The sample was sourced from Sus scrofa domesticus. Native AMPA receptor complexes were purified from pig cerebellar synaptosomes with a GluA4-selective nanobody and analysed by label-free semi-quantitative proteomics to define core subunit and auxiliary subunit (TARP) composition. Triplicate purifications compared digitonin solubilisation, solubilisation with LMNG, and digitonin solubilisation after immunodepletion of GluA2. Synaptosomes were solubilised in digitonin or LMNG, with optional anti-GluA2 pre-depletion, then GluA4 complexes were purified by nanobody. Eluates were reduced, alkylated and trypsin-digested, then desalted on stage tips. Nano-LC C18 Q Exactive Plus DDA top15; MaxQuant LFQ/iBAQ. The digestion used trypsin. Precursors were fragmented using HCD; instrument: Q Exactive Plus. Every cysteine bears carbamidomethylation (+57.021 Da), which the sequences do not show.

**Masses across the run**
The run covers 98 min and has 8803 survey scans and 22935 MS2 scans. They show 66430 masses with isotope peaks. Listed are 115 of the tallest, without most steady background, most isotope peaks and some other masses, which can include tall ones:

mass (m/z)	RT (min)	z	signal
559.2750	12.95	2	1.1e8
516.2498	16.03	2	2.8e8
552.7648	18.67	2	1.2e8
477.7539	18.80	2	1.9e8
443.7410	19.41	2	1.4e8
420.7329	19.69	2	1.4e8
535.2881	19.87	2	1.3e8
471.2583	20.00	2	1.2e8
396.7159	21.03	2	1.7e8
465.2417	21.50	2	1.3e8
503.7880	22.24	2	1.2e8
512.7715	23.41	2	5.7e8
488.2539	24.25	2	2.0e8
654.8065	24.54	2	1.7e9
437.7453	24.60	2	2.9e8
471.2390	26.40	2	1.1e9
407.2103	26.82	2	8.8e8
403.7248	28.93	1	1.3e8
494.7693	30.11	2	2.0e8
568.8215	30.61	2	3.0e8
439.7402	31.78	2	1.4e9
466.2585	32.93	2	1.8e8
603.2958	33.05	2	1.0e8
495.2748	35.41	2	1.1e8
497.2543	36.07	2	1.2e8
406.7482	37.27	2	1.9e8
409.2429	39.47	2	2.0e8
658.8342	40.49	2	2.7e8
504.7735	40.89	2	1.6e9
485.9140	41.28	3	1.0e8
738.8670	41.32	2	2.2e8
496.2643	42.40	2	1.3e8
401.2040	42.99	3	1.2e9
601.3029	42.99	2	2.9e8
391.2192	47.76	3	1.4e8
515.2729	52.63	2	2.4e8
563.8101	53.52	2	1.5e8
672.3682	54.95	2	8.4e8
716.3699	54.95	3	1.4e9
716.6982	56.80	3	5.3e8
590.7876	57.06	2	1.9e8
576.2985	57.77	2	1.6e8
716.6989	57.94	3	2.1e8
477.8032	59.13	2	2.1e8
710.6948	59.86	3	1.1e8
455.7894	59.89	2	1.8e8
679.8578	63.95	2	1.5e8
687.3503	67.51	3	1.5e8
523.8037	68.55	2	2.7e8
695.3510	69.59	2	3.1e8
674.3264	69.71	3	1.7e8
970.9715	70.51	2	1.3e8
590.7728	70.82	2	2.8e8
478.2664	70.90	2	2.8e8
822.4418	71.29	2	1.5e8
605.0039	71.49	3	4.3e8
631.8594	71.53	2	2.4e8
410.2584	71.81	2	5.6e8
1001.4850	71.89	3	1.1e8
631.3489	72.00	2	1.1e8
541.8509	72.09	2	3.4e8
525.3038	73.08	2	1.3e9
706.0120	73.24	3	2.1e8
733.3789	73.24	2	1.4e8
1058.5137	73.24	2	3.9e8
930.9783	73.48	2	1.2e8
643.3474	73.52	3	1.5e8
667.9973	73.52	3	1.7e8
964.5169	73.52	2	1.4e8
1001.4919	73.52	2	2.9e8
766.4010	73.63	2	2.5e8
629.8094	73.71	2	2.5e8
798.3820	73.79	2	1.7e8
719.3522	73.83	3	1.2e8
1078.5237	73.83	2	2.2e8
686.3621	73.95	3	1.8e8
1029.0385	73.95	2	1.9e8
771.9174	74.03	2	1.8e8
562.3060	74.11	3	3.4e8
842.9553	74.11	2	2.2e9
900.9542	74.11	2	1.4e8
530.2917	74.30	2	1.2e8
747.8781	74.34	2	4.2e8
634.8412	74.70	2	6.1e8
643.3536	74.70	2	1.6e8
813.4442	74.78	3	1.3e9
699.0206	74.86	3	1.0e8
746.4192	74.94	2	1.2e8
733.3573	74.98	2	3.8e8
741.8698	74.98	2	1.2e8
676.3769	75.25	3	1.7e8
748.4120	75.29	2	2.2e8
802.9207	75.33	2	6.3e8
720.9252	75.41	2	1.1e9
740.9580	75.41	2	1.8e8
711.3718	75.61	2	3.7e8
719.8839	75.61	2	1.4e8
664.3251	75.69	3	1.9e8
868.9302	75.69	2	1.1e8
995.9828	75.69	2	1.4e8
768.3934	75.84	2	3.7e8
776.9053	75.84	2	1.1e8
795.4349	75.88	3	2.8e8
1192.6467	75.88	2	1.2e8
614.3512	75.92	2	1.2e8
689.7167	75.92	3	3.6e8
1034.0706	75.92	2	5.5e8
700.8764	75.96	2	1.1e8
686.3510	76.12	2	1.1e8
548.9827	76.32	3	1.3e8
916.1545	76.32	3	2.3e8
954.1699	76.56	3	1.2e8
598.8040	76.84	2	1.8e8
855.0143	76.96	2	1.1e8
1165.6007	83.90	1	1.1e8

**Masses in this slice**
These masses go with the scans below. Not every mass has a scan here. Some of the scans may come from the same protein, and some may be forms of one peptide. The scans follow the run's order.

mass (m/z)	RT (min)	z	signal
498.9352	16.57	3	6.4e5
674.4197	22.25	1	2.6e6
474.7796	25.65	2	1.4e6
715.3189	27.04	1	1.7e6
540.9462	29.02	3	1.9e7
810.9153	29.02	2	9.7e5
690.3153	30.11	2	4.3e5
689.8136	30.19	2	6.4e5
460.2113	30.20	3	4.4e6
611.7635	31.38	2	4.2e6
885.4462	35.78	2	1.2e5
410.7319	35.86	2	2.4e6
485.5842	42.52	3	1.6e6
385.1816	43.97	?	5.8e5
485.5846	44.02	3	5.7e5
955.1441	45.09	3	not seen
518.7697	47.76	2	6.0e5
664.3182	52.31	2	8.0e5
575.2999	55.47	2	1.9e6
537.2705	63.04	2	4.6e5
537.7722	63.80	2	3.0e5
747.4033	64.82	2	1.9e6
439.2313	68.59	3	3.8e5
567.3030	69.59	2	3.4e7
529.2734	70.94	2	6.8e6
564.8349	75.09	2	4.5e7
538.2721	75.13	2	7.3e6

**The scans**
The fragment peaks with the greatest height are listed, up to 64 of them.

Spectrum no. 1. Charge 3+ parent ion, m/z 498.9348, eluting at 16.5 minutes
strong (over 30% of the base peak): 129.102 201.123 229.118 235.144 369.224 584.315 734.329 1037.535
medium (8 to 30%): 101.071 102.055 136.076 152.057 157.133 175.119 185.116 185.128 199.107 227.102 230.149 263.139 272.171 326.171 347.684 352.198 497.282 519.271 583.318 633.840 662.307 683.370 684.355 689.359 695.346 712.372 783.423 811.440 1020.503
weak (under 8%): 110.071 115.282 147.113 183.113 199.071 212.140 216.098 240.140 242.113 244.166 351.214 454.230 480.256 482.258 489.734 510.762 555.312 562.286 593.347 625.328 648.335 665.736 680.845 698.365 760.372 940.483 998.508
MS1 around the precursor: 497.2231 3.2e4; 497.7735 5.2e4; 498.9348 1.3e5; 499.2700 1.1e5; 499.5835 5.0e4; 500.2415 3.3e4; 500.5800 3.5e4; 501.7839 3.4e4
Peak assignments:
ion	m/z
y1	175.119
y2	272.171
y3	369.224
y3^2	185.116
y4	497.282
y5	584.315
y6	712.372
y7	811.440
y8	940.483
y9	1037.535
y9^2	519.271
y10^2	583.318
y11^2	633.840
y12^2	698.365
b2	229.118
b5	555.312
b6	684.355
b7	783.423
b9	998.508
y3-18	351.214
y3-17	352.198
y4-17	480.256
y6-17	695.346
y6-18^2	347.684
y9-17	1020.503
y9-17^2	510.762
y11-17^2	625.328
y12-18^2	689.359
a2	201.123
internal PE-28	199.107
internal TK-18	212.140
internal QS	216.098
internal PE	227.102
internal TK	230.149
internal PEV	326.171
internal PEVQ	454.230
imm(Q)	101.071
imm(E)	102.055
Best match: VETKPEVQSQPPR 99%

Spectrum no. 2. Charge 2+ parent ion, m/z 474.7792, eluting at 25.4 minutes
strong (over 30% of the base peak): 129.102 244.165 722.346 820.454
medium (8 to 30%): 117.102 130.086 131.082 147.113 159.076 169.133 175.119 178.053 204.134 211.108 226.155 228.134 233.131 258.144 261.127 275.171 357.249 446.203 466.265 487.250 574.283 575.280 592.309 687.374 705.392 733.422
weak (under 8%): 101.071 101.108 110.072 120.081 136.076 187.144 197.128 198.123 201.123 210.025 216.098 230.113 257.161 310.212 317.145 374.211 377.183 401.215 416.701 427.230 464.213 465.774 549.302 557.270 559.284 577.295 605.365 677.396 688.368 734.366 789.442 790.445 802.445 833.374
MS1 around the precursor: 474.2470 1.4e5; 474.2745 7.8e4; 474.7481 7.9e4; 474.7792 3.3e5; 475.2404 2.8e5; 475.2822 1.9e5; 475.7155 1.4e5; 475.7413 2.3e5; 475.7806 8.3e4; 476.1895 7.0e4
Peak assignments:
ion	m/z
y1	147.113
y2	244.165
y3	357.249
y5	605.365
y6	733.422
y7	820.454
b5	592.309
b6	705.392
b7	802.445
y1-18	129.102
y1-17	130.086
y2-18	226.155
b2-18	198.123
b4-18	427.230
b5-17	575.280
b6-17	688.368
a1	101.108
a6	677.396
precursor-18^2	465.774
precursor-17^2	466.265
internal SQ	216.098
internal QT	230.113
internal SQT	317.145
internal QTF	377.183
internal SQTF	464.213
imm(Q)	101.071
imm(F)	120.081
Best match: KSQTFLPK 99%

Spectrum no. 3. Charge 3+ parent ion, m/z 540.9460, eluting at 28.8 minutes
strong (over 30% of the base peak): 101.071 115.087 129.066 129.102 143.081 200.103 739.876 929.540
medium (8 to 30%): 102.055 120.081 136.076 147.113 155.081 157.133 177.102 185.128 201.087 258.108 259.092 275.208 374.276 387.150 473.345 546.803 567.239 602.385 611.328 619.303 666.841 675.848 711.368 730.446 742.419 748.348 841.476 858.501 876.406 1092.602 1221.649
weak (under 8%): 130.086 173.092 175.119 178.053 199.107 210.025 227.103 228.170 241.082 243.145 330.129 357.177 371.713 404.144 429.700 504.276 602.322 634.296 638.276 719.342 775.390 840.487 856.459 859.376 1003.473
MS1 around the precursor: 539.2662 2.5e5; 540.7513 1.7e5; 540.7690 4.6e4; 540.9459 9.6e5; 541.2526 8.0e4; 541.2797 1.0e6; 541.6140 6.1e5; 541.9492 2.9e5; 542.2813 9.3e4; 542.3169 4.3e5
Peak assignments:
ion	m/z
y1	147.113
y2	275.208
y3	374.276
y4	473.345
y5	602.385
y6	730.446
y7	858.501
y8	929.540
y9	1092.602
y9^2	546.803
y10	1221.649
y10^2	611.328
y11^2	675.848
y12^2	711.368
y13^2	739.876
y14^2	775.390
b2	143.081
b3	200.103
y1-18	129.102
y1-17	130.086
y7-18	840.487
y7-17	841.476
y10-18^2	602.322
y11-18^2	666.841
a2	115.087
internal AG	129.066
internal AE-28	173.092
internal AE	201.087
internal VK	228.170
internal EE-18	241.082
internal QE	258.108
internal EE	259.092
internal AEE	330.129
internal QEV	357.177
internal GAEE	387.150
imm(Q)	101.071
imm(E)	102.055
imm(Y)	136.076
Best match: AAGAEEYAQQEVVKK 99%

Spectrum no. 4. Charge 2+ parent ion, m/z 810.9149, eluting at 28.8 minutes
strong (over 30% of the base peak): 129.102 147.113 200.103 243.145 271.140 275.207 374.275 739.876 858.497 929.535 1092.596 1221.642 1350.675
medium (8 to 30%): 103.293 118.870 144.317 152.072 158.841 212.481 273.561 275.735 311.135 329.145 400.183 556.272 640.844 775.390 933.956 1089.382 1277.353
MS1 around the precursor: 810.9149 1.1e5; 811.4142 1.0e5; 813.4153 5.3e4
The same neutral mass as scan 3, in a different charge state and at about the same time. Recurring here: scan 3's y2, y3, y7, y8, y9, y10, y13^2 and y14^2.
Peak assignments:
ion	m/z
y1	147.113
y2	275.207
y3	374.275
y7	858.497
y8	929.535
y9	1092.596
y10	1221.642
y11	1350.675
y13^2	739.876
y14^2	775.390
b3	200.103
b4	271.140
b5	400.183
y1-18	129.102
a4	243.145
internal AGAE	329.145
Best match: AAGAEEYAQQEVVKK 99%

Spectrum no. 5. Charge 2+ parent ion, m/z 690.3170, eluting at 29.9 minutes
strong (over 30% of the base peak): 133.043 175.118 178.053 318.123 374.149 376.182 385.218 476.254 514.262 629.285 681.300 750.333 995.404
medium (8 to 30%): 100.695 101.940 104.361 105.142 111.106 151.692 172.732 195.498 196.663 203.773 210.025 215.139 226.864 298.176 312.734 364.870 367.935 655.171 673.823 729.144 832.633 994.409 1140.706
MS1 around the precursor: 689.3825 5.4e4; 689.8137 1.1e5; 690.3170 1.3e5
Peak assignments:
ion	m/z
y1	175.118
y6	750.333
y8	994.409
b3	385.218
b4	514.262
b5	629.285
y2-17	318.123
precursor-17^2	681.300
imm(C(cam))	133.043
y8 13C	995.404
Best match: RLDEDLAACCR isolated at M+1 60%; or something unlisted 40%

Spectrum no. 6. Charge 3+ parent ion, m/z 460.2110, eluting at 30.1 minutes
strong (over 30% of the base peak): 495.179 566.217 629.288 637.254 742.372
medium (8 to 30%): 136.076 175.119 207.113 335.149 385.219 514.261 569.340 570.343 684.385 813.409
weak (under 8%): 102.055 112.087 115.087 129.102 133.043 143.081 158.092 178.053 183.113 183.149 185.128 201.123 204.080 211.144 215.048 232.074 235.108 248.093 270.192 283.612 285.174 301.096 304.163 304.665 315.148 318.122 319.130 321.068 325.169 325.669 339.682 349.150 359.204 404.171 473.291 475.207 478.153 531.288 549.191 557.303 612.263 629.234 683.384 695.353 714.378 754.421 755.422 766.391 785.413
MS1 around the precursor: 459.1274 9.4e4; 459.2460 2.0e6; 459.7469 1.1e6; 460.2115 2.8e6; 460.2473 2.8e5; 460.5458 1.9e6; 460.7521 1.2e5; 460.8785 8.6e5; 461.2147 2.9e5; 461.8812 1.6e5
Peak assignments:
ion	m/z
y1	175.119
y2	335.149
y3	495.179
y3^2	248.093
y4	566.217
y4^2	283.612
y5	637.254
y5^2	319.130
b2	270.192
b3	385.219
b4	514.261
b5	629.288
b5^2	315.148
b6	742.372
b7	813.409
y1-17	158.092
y2-17	318.122
y3-17	478.153
y4-17	549.191
b5-17	612.263
a6	714.378
a7	785.413
internal AA-28	115.087
internal AA	143.081
internal LA	185.128
internal AC-28	204.080
internal AC	232.074
internal CC	321.068
imm(E)	102.055
imm(R-17)	112.087
imm(C(cam))	133.043
Best match: RLDEDLAACCR 99%

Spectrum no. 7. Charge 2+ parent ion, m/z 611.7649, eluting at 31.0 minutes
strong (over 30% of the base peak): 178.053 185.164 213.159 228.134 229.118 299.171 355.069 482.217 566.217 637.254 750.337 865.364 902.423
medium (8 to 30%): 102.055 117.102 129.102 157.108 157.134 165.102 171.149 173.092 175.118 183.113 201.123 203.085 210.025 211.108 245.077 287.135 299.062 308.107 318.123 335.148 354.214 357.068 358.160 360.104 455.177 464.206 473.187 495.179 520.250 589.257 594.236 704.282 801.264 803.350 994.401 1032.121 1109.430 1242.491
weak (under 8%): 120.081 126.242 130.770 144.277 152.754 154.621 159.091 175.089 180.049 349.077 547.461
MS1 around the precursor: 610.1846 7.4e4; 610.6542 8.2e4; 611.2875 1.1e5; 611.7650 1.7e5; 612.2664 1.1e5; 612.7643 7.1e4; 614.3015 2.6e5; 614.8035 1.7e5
Compared with scan 6, this peptide measures about 156.10 Da lighter. Shared peaks include scan 6's y1, y2, y3, y4 and y5. Shifted by that mass: that scan's b3 to 229.118 (b2 here), b4 to 358.160 (b3 here), b5 to 473.187 (b4 here).
Peak assignments:
ion	m/z
y1	175.118
y2	335.148
y3	495.179
y4	566.217
y5	637.254
y6	750.337
y7	865.364
y8	994.401
y9	1109.430
b2	229.118
b3	358.160
b4	473.187
y1-18	157.108
y2-17	318.123
b2-18	211.108
b4-18	455.177
a2	201.123
internal DED	360.104
imm(E)	102.055
Best match: LDEDLAACCR 99%

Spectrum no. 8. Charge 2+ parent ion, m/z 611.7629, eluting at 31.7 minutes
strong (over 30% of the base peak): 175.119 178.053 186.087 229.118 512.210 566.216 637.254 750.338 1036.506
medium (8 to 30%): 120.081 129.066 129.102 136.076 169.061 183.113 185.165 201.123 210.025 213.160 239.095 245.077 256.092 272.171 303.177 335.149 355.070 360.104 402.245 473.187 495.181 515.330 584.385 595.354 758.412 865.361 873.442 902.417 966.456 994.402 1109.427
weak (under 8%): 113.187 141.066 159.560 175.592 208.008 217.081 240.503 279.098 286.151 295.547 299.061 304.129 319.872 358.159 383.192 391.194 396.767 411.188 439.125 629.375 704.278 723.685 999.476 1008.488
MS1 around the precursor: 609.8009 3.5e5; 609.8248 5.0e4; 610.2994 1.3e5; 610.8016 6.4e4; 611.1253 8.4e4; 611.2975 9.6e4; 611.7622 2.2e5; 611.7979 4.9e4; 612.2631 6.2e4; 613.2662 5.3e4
The same precursor as scan 7. The peaks in common include that scan's y2, y3, y4, y5, y6, y7, y8 and y9.
Peak assignments:
ion	m/z
y1	175.119
y2	335.149
y3	495.181
y4	566.216
y5	637.254
y6	750.338
y7	865.361
y8	994.402
y9	1109.427
b2	229.118
b3	358.159
b4	473.187
a2	201.123
internal DED	360.104
Best match: LDEDLAACCR 99%

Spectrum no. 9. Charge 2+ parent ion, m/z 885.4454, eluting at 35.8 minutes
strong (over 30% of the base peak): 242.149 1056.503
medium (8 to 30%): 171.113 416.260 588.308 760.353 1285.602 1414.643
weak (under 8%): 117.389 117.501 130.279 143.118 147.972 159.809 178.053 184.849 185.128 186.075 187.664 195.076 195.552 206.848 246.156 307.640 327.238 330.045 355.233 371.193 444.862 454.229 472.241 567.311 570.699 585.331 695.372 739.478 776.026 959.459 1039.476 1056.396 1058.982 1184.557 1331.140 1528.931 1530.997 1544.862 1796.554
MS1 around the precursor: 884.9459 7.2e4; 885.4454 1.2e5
Peak assignments:
ion	m/z
y2	246.156
y4	416.260
y6	588.308
y8	760.353
y10	959.459
y11	1056.503
y12	1184.557
y13	1285.602
y14	1414.643
b2	171.113
b3	242.149
b4	355.233
b6	585.331
y11-17	1039.476
b6-18	567.311
b7-18	695.372
a2	143.118
a4	327.238
internal AI	185.128
internal IETQ	472.241
Best match: AVAIETQPAQGDGDAVAR isolated at M+1 99%

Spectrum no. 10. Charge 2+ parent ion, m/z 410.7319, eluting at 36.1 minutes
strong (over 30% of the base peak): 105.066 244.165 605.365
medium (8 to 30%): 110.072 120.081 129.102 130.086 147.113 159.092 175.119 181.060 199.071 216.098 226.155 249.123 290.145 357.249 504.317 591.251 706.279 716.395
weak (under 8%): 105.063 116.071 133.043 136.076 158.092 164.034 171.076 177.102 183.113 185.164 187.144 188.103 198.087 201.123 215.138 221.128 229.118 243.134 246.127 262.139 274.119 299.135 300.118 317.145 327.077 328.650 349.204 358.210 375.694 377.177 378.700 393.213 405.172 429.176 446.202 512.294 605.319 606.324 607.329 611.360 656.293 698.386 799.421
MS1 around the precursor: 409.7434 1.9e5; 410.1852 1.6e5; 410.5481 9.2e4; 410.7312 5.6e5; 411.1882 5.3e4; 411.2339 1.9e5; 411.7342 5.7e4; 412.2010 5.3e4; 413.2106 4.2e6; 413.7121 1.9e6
Against scan 2, this peptide measures about 128.09 Da lighter. The peaks in common include scan 2's y1, y2, y3 and y5.
Peak assignments:
ion	m/z
y1	147.113
y2	244.165
y3	357.249
y4	504.317
y5	605.365
b2	216.098
b3	317.145
y1-18	129.102
y1-17	130.086
y2-18	226.155
y6-17	716.395
y6-18^2	358.210
b2-18	198.087
b2-17	199.071
b3-18	299.135
b3-17	300.118
b4-18	446.202
a2	188.103
internal TF-28	221.128
internal TF	249.123
imm(F)	120.081
Best match: SQTFLPK 99%

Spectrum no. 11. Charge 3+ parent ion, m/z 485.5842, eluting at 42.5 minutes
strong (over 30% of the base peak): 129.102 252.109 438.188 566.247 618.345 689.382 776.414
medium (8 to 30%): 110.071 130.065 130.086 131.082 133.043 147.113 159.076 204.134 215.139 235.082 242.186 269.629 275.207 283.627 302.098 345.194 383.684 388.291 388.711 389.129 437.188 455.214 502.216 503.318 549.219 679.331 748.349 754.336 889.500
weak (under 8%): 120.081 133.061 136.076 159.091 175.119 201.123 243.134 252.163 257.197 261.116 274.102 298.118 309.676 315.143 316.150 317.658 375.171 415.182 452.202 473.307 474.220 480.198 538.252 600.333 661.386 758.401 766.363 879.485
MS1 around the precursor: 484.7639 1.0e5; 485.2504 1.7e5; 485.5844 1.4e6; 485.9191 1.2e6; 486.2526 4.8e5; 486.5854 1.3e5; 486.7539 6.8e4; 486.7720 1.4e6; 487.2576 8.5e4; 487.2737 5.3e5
Peak assignments:
ion	m/z
y1	147.113
y2	275.207
y3	388.291
y4	503.318
y4^2	252.163
y5	618.345
y5^2	309.676
y6	689.382
y6^2	345.194
y7	776.414
y7^2	388.711
y8	889.500
b2	252.109
b3	438.188
b4	566.247
b4^2	283.627
b5	679.331
b6	766.363
b6^2	383.684
y1-18	129.102
y1-17	130.086
y2-18	257.197
y5-18	600.333
y7-18	758.401
b2-17	235.082
b4-17	549.219
b6-18	748.349
b6-17^2	375.171
a4	538.252
internal SA-28	131.082
internal SA	159.076
internal LS	201.123
internal LK	242.186
internal SAD	274.102
internal ADD	302.098
internal WQ	315.143
internal SADD	389.129
internal ADDL	415.182
internal HWQ	452.202
imm(H)	110.071
imm(W)	159.091
Best match: NHWQLSADDLKK 99%

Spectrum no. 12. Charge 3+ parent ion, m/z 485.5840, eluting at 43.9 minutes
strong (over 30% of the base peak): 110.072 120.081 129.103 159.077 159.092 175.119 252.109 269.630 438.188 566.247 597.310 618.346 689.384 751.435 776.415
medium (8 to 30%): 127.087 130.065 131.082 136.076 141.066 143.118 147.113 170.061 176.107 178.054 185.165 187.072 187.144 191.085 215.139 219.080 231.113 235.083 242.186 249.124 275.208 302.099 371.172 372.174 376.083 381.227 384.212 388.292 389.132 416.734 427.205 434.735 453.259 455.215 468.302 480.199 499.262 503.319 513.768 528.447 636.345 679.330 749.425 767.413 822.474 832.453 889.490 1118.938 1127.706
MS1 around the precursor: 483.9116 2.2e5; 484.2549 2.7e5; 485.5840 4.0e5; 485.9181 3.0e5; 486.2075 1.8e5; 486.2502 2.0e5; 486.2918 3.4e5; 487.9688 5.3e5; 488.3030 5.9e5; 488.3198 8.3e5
Same precursor as scan 11. Recurring here: that scan's b5, y1, y2, y3, y4, y5, y6 and y7.
Peak assignments:
ion	m/z
y1	147.113
y2	275.208
y3	388.292
y4	503.319
y5	618.346
y6	689.384
y7	776.415
b2	252.109
b3	438.188
b4	566.247
b5	679.330
y1-18	129.103
b2-17	235.083
internal ADD	302.099
internal SADD	389.132
imm(H)	110.072
imm(W)	159.092
Best match: NHWQLSADDLKK 99%

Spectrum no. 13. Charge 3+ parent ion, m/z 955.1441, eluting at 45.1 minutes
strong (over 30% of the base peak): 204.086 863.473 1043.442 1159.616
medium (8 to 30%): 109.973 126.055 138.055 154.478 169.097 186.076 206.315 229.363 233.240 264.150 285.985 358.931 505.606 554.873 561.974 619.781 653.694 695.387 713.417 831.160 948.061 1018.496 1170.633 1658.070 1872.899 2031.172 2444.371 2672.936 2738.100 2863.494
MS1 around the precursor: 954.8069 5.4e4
Peak assignments:
ion	m/z
y5^2	264.150
y7	695.387
y9	863.473
y12	1159.616
b10	1043.442
Best match: YSEATEHPGAPPPLQQPAQPAPAPPSAR isolated at M+1 60%; or something unlisted 40%

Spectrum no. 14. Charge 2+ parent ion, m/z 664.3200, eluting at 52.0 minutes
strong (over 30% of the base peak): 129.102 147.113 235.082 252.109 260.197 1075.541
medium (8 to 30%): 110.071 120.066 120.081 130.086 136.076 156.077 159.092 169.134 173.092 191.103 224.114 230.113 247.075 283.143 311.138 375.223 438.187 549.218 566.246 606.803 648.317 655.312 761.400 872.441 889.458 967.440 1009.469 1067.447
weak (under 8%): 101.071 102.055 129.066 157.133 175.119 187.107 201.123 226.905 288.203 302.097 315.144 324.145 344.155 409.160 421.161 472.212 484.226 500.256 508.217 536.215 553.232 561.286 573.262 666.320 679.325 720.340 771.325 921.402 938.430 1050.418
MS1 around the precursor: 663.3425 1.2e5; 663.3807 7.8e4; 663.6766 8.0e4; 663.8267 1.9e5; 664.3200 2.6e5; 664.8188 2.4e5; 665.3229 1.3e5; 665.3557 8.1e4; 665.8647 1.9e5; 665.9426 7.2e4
Peak assignments:
ion	m/z
y1	147.113
y2	260.197
y3	375.223
y5	561.286
y6	648.317
y7	761.400
y8	889.458
y9	1075.541
y10^2	606.803
b2	252.109
b3	438.187
b4	566.246
b5	679.325
b9	1067.447
y1-18	129.102
y1-17	130.086
y8-17	872.441
b2-17	235.082
b3-17	421.161
b4-17	549.218
b9-17	1050.418
a2	224.114
precursor-17^2	655.312
internal LS	201.123
internal ADD	302.097
internal WQ	315.144
internal HW	324.145
imm(Q)	101.071
imm(H)	110.071
imm(W)	159.092
Best match: NHWQLSADDLK isolated at M+1 90%

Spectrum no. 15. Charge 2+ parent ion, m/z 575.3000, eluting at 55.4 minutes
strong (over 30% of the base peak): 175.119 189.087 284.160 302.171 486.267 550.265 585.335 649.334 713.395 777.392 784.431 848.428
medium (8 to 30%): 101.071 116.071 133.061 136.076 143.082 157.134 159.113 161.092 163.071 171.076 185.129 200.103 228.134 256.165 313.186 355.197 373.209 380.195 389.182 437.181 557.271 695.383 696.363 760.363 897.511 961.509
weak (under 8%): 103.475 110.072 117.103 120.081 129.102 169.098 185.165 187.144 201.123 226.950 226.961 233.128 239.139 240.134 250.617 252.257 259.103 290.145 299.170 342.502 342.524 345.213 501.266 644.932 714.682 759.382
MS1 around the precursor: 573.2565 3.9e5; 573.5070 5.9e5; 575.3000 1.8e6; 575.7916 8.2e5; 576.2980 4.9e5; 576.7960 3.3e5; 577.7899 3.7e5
Peak assignments:
ion	m/z
y1	175.119
y2	290.145
y3	437.181
y4	550.265
y5	649.334
y6	777.392
y7	848.428
y8	961.509
b2	189.087
b3	302.171
b4	373.209
b5	501.266
y4-64	486.267
y5-64	585.335
y6-64	713.395
y6-18	759.382
y6-17	760.363
y6-18^2	380.195
y7-64	784.431
y8-64	897.511
b2-18	171.076
b3-18	284.160
b4-18	355.197
a2	161.092
a4	345.213
internal LA-28	157.134
internal LA	185.129
internal AQ	200.103
internal QV	228.134
internal AQV	299.170
internal LAQ	313.186
imm(Q)	101.071
Best match: STLAQVIM(ox)DR 99%

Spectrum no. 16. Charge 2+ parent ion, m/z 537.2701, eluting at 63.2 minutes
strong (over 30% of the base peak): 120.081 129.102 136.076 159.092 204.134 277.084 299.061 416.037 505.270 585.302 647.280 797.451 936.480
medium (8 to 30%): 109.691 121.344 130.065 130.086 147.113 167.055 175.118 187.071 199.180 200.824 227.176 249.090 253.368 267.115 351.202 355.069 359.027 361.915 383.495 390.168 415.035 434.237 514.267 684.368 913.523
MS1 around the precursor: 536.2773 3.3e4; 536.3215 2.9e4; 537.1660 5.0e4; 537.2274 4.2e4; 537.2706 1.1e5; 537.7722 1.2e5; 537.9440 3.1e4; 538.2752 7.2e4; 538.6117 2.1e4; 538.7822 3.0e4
Peak assignments:
ion	m/z
y1	147.113
y2	204.134
y3	351.202
y4	514.267
y5	585.302
y6	684.368
y7	797.451
b2	277.084
b3	390.168
y1-18	129.102
y1-17	130.086
a2	249.090
precursor-64^2	505.270
imm(F)	120.081
imm(Y)	136.076
Best match: M(ox)ELVAYFGK 99%

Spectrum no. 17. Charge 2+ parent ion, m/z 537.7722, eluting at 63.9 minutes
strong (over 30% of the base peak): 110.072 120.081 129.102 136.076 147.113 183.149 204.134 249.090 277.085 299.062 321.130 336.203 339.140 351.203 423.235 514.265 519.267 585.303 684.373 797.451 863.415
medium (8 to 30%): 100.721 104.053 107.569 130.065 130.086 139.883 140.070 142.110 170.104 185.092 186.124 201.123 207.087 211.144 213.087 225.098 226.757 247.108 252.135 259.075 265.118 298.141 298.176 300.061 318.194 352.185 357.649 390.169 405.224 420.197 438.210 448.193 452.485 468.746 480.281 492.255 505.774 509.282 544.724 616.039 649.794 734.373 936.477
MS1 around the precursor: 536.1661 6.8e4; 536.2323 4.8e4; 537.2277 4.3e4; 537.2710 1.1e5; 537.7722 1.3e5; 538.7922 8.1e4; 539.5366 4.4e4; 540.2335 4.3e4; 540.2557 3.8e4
Peak assignments:
ion	m/z
y1	147.113
y2	204.134
y3	351.203
y4	514.265
y5	585.303
y6	684.373
y7	797.451
b2	277.085
b3	390.169
y1-18	129.102
y1-17	130.086
y2-18	186.124
b2-64	213.087
b2-18	259.075
a2	249.090
imm(M)	104.053
imm(F)	120.081
imm(Y)	136.076
Best match: M(ox)ELVAYFGK isolated at M+1 99%

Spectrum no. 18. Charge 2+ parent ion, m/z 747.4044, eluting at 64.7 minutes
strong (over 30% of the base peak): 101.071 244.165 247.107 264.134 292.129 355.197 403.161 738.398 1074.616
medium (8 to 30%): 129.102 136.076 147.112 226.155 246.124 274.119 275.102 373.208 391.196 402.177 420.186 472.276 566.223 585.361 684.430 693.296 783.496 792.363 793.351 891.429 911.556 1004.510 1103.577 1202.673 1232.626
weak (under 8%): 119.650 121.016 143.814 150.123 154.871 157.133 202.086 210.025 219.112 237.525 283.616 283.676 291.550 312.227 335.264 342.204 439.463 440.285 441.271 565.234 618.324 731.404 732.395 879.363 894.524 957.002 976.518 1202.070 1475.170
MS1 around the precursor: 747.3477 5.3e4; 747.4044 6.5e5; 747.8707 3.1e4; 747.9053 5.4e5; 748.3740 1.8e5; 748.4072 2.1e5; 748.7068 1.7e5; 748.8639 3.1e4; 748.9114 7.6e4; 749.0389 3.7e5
Peak assignments:
ion	m/z
y1	147.112
y2	244.165
y3	373.208
y4	472.276
y5	585.361
y6	684.430
y7	783.496
y8	911.556
y9	1074.616
y10	1202.673
b2	292.129
b3	420.186
y1-18	129.102
y2-18	226.155
y3-18	355.197
y8-17	894.524
b2-18	274.119
b2-17	275.102
b3-18	402.177
b3-17	403.161
b4-18	565.234
b4-17	566.223
b5-18	693.296
b6-18	792.363
b6-17	793.351
b7-18	891.429
b8-18	1004.510
b9-18	1103.577
b10-18	1232.626
a1	101.071
a2	264.134
precursor-18^2	738.398
internal VVL	312.227
internal LVE	342.204
internal YQV	391.196
internal QVVL	440.285
internal VLVE	441.271
imm(Y)	136.076
Best match: QYQYQVVLVEPK 99%

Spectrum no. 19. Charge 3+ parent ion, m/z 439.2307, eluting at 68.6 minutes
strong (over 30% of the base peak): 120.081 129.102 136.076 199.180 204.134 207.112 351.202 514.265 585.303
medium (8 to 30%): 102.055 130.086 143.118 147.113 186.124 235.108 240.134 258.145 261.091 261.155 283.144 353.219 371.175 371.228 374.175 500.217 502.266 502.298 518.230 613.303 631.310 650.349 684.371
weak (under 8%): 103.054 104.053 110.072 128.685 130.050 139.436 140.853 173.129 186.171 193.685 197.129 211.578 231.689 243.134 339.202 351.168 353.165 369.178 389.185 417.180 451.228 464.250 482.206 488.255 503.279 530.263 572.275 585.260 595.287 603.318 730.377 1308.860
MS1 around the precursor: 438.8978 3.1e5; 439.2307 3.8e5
Peak assignments:
ion	m/z
y1	147.113
y2	204.134
y3	351.202
y4	514.265
y5	585.303
y6	684.371
b2	258.145
b3	389.185
b4	518.230
b5	631.310
b6	730.377
y1-18	129.102
y1-17	130.086
y2-18	186.124
b2-18	240.134
b3-18	371.175
b4-18	500.217
b5-18	613.303
a1	102.055
a5	603.318
internal AY-28	207.112
internal AY	235.108
internal EL	243.134
internal ME	261.091
internal MEL	374.175
internal KMEL	502.266
imm(M)	104.053
imm(F)	120.081
imm(Y)	136.076
Best match: EKMELVAYFGK isolated at M+1 99%

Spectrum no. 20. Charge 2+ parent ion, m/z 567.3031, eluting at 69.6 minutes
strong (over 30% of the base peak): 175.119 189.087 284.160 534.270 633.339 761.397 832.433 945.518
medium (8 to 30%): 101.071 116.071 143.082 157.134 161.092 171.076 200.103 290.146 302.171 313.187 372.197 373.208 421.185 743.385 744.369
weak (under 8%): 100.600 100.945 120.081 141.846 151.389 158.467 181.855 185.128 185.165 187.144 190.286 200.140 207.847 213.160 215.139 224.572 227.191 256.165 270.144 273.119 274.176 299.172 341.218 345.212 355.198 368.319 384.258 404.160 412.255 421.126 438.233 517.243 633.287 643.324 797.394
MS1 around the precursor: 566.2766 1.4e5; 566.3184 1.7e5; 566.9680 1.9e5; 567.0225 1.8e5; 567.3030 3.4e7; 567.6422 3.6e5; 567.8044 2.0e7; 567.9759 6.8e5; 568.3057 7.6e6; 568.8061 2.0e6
Compared with scan 15, the neutral mass is about 15.99 Da lighter. The peaks in common include that scan's b2, b3, b4, y1 and y2. Shifted by that mass: that scan's y3 to 421.185, y4 to 534.270, y5 to 633.339, y6 to 761.397, y7 to 832.433.
Peak assignments:
ion	m/z
y1	175.119
y2	290.146
y3	421.185
y4	534.270
y5	633.339
y6	761.397
y7	832.433
y8	945.518
b2	189.087
b3	302.171
b4	373.208
y2-17	273.119
y3-17	404.160
y4-17	517.243
y6-18	743.385
y6-17	744.369
y6-18^2	372.197
b2-18	171.076
b3-18	284.160
b4-18	355.198
a2	161.092
a3	274.176
a4	345.212
internal LA-28	157.134
internal LA	185.128
internal VI-28	185.165
internal TL-28	187.144
internal AQ	200.103
internal VI	213.160
internal TL	215.139
internal AQV	299.172
internal LAQ	313.187
internal QVI	341.218
internal LAQV	412.255
imm(Q)	101.071
Best match: STLAQVIMDR 99%

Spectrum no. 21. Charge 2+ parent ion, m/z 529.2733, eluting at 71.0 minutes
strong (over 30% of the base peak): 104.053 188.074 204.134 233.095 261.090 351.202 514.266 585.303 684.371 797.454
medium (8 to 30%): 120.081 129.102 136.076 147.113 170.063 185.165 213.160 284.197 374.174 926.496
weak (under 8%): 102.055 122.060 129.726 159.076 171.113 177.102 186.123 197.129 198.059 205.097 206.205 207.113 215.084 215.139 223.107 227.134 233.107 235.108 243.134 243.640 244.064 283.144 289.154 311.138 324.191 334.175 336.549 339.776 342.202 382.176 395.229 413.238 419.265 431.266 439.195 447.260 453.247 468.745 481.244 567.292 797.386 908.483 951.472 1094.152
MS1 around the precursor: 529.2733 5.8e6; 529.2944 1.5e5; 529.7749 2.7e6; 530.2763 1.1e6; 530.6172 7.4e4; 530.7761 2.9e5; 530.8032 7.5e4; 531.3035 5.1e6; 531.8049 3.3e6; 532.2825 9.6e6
Against scan 16, the neutral mass is about 15.99 Da lighter. The peaks in common include scan 16's y1, y2, y3, y4, y5, y6 and y7. Shifted by that mass: that scan's b2 to 261.090, b3 to 374.174.
Peak assignments:
ion	m/z
y1	147.113
y2	204.134
y3	351.202
y4	514.266
y5	585.303
y6	684.371
y7	797.454
y8	926.496
b2	261.090
b3	374.174
y1-18	129.102
y2-18	186.123
y3-17	334.175
y8-18	908.483
a2	233.095
internal VA	171.113
internal FG-28	177.102
internal LV-28	185.165
internal FG	205.097
internal AY-28	207.113
internal LV	213.160
internal EL-28	215.139
internal AY	235.108
internal EL	243.134
internal YF-28	283.144
internal LVA	284.197
internal YF	311.138
internal ELV-18	324.191
internal ELV	342.202
internal AYF	382.176
internal ELVA	413.238
internal AYFG	439.195
internal LVAY	447.260
internal VAYF	481.244
imm(E)	102.055
imm(M)	104.053
imm(F)	120.081
imm(Y)	136.076
Best match: MELVAYFGK 99%

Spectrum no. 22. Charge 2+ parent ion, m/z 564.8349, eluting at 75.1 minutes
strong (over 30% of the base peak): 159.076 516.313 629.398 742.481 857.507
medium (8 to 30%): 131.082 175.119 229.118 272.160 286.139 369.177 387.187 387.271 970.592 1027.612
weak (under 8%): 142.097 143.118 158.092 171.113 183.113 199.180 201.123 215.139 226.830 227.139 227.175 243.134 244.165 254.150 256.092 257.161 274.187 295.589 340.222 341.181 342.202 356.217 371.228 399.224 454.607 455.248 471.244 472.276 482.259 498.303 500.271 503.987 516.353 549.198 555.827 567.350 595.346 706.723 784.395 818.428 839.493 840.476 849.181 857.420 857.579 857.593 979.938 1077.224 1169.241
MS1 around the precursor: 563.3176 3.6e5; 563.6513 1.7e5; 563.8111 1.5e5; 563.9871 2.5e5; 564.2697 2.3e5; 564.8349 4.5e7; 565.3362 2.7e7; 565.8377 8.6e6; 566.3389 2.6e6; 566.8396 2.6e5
Peak assignments:
ion	m/z
y1	175.119
y2	274.187
y3	387.271
y4	516.313
y5	629.398
y6	742.481
y7	857.507
y8	970.592
y9	1027.612
b2	159.076
b3	272.160
b4	387.187
b5	500.271
y1-17	158.092
y2-17	257.161
y4-18	498.303
y7-18	839.493
y7-17	840.476
b3-18	254.150
b4-18	369.177
b5-18	482.259
b6-18	595.346
a2	131.082
a3	244.165
a5	472.276
precursor-18^2	555.827
internal GL-28	143.118
internal GL	171.113
internal LL-28	199.180
internal LD-28	201.123
internal LE-28	215.139
internal LL	227.175
internal LD	229.118
internal LE	243.134
internal GLD	286.139
internal LDL	342.202
internal LLE	356.217
internal GLDL	399.224
internal DLLE	471.244
Best match: TGLDLLEIVR 99%

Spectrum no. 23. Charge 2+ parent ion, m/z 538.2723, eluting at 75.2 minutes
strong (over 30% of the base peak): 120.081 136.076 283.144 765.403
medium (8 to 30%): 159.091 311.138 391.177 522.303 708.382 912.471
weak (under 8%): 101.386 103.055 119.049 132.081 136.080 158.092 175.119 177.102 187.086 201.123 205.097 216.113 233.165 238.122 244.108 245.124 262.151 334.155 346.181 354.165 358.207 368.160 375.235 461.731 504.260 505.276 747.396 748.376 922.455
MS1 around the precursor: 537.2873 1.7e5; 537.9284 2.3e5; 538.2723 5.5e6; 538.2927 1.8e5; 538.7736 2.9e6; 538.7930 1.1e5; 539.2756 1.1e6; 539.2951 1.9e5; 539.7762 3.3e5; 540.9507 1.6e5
Peak assignments:
ion	m/z
y1	175.119
y2	262.151
y3	375.235
y4	522.303
y5	708.382
y6	765.403
y7	912.471
b2	311.138
b3	368.160
y1-17	158.092
y2-17	245.124
y3-17	358.207
y4-17	505.276
y5-17^2	346.181
y6-18	747.396
y6-17	748.376
a2	283.144
internal FG-28	177.102
internal LS	201.123
internal FG	205.097
internal GW-28	216.113
internal GW	244.108
internal WF	334.155
internal FGW	391.177
internal GWFL	504.260
imm(F)	120.081
imm(Y)	136.076
imm(W)	159.091
Best match: YFGWFLSR 99%

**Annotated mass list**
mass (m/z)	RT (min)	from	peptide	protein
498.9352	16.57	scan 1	VETKPEVQSQPPR	G3BP2
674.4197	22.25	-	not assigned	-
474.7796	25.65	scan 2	KSQTFLPK	CNP
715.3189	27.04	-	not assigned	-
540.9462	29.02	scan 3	AAGAEEYAQQEVVKK	CNP
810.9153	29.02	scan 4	AAGAEEYAQQEVVKK	CNP
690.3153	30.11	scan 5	RLDEDLAACCR isolated at M+1 (uncertain)	CNP, if the peptide is right
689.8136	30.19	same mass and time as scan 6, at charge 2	RLDEDLAACCR	CNP
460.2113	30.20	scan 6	RLDEDLAACCR	CNP
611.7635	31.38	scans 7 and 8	LDEDLAACCR	CNP
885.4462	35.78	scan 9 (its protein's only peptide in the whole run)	AVAIETQPAQGDGDAVAR isolated at M+1	Microtubule associated protein 6 (A0A8D0SFU8) (rests on one peptide)
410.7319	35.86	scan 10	SQTFLPK	CNP
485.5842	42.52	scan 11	NHWQLSADDLKK	CNP
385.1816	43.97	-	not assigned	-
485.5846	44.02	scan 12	NHWQLSADDLKK	CNP
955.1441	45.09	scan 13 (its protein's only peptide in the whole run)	YSEATEHPGAPPPLQQPAQPAPAPPSAR isolated at M+1 (uncertain)	Microtubule associated protein 6 (A0A8D0SFU8), if the peptide is right (rests on one peptide)
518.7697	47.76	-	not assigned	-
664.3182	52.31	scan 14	NHWQLSADDLK isolated at M+1	CNP
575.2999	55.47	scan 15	STLAQVIM(ox)DR	CNP
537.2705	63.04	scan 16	M(ox)ELVAYFGK	CNP
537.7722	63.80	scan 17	M(ox)ELVAYFGK isolated at M+1	CNP
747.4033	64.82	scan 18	QYQYQVVLVEPK	CNP
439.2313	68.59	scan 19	EKMELVAYFGK isolated at M+1	CNP
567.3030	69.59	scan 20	STLAQVIMDR	CNP
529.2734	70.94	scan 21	MELVAYFGK	CNP
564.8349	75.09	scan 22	TGLDLLEIVR	CNP
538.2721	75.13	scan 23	YFGWFLSR	CNP

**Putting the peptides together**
- Scans 2, 3, 4, 6, 7, 8, 10, 11, 12, 14, 15, 16, 17, 18, 19, 20, 21, 22 and 23: 13 peptides of 2',3'-cyclic-nucleotide 3'-phosphodiesterase (CNP, A0A4X1U7M1). These scans cover residues 9-16, 65-74, 103-113, 140-151, 165-176, 189-196, 234-244, 262-276 and 344-353 of its 421 residues. Scan 5 may belong here too.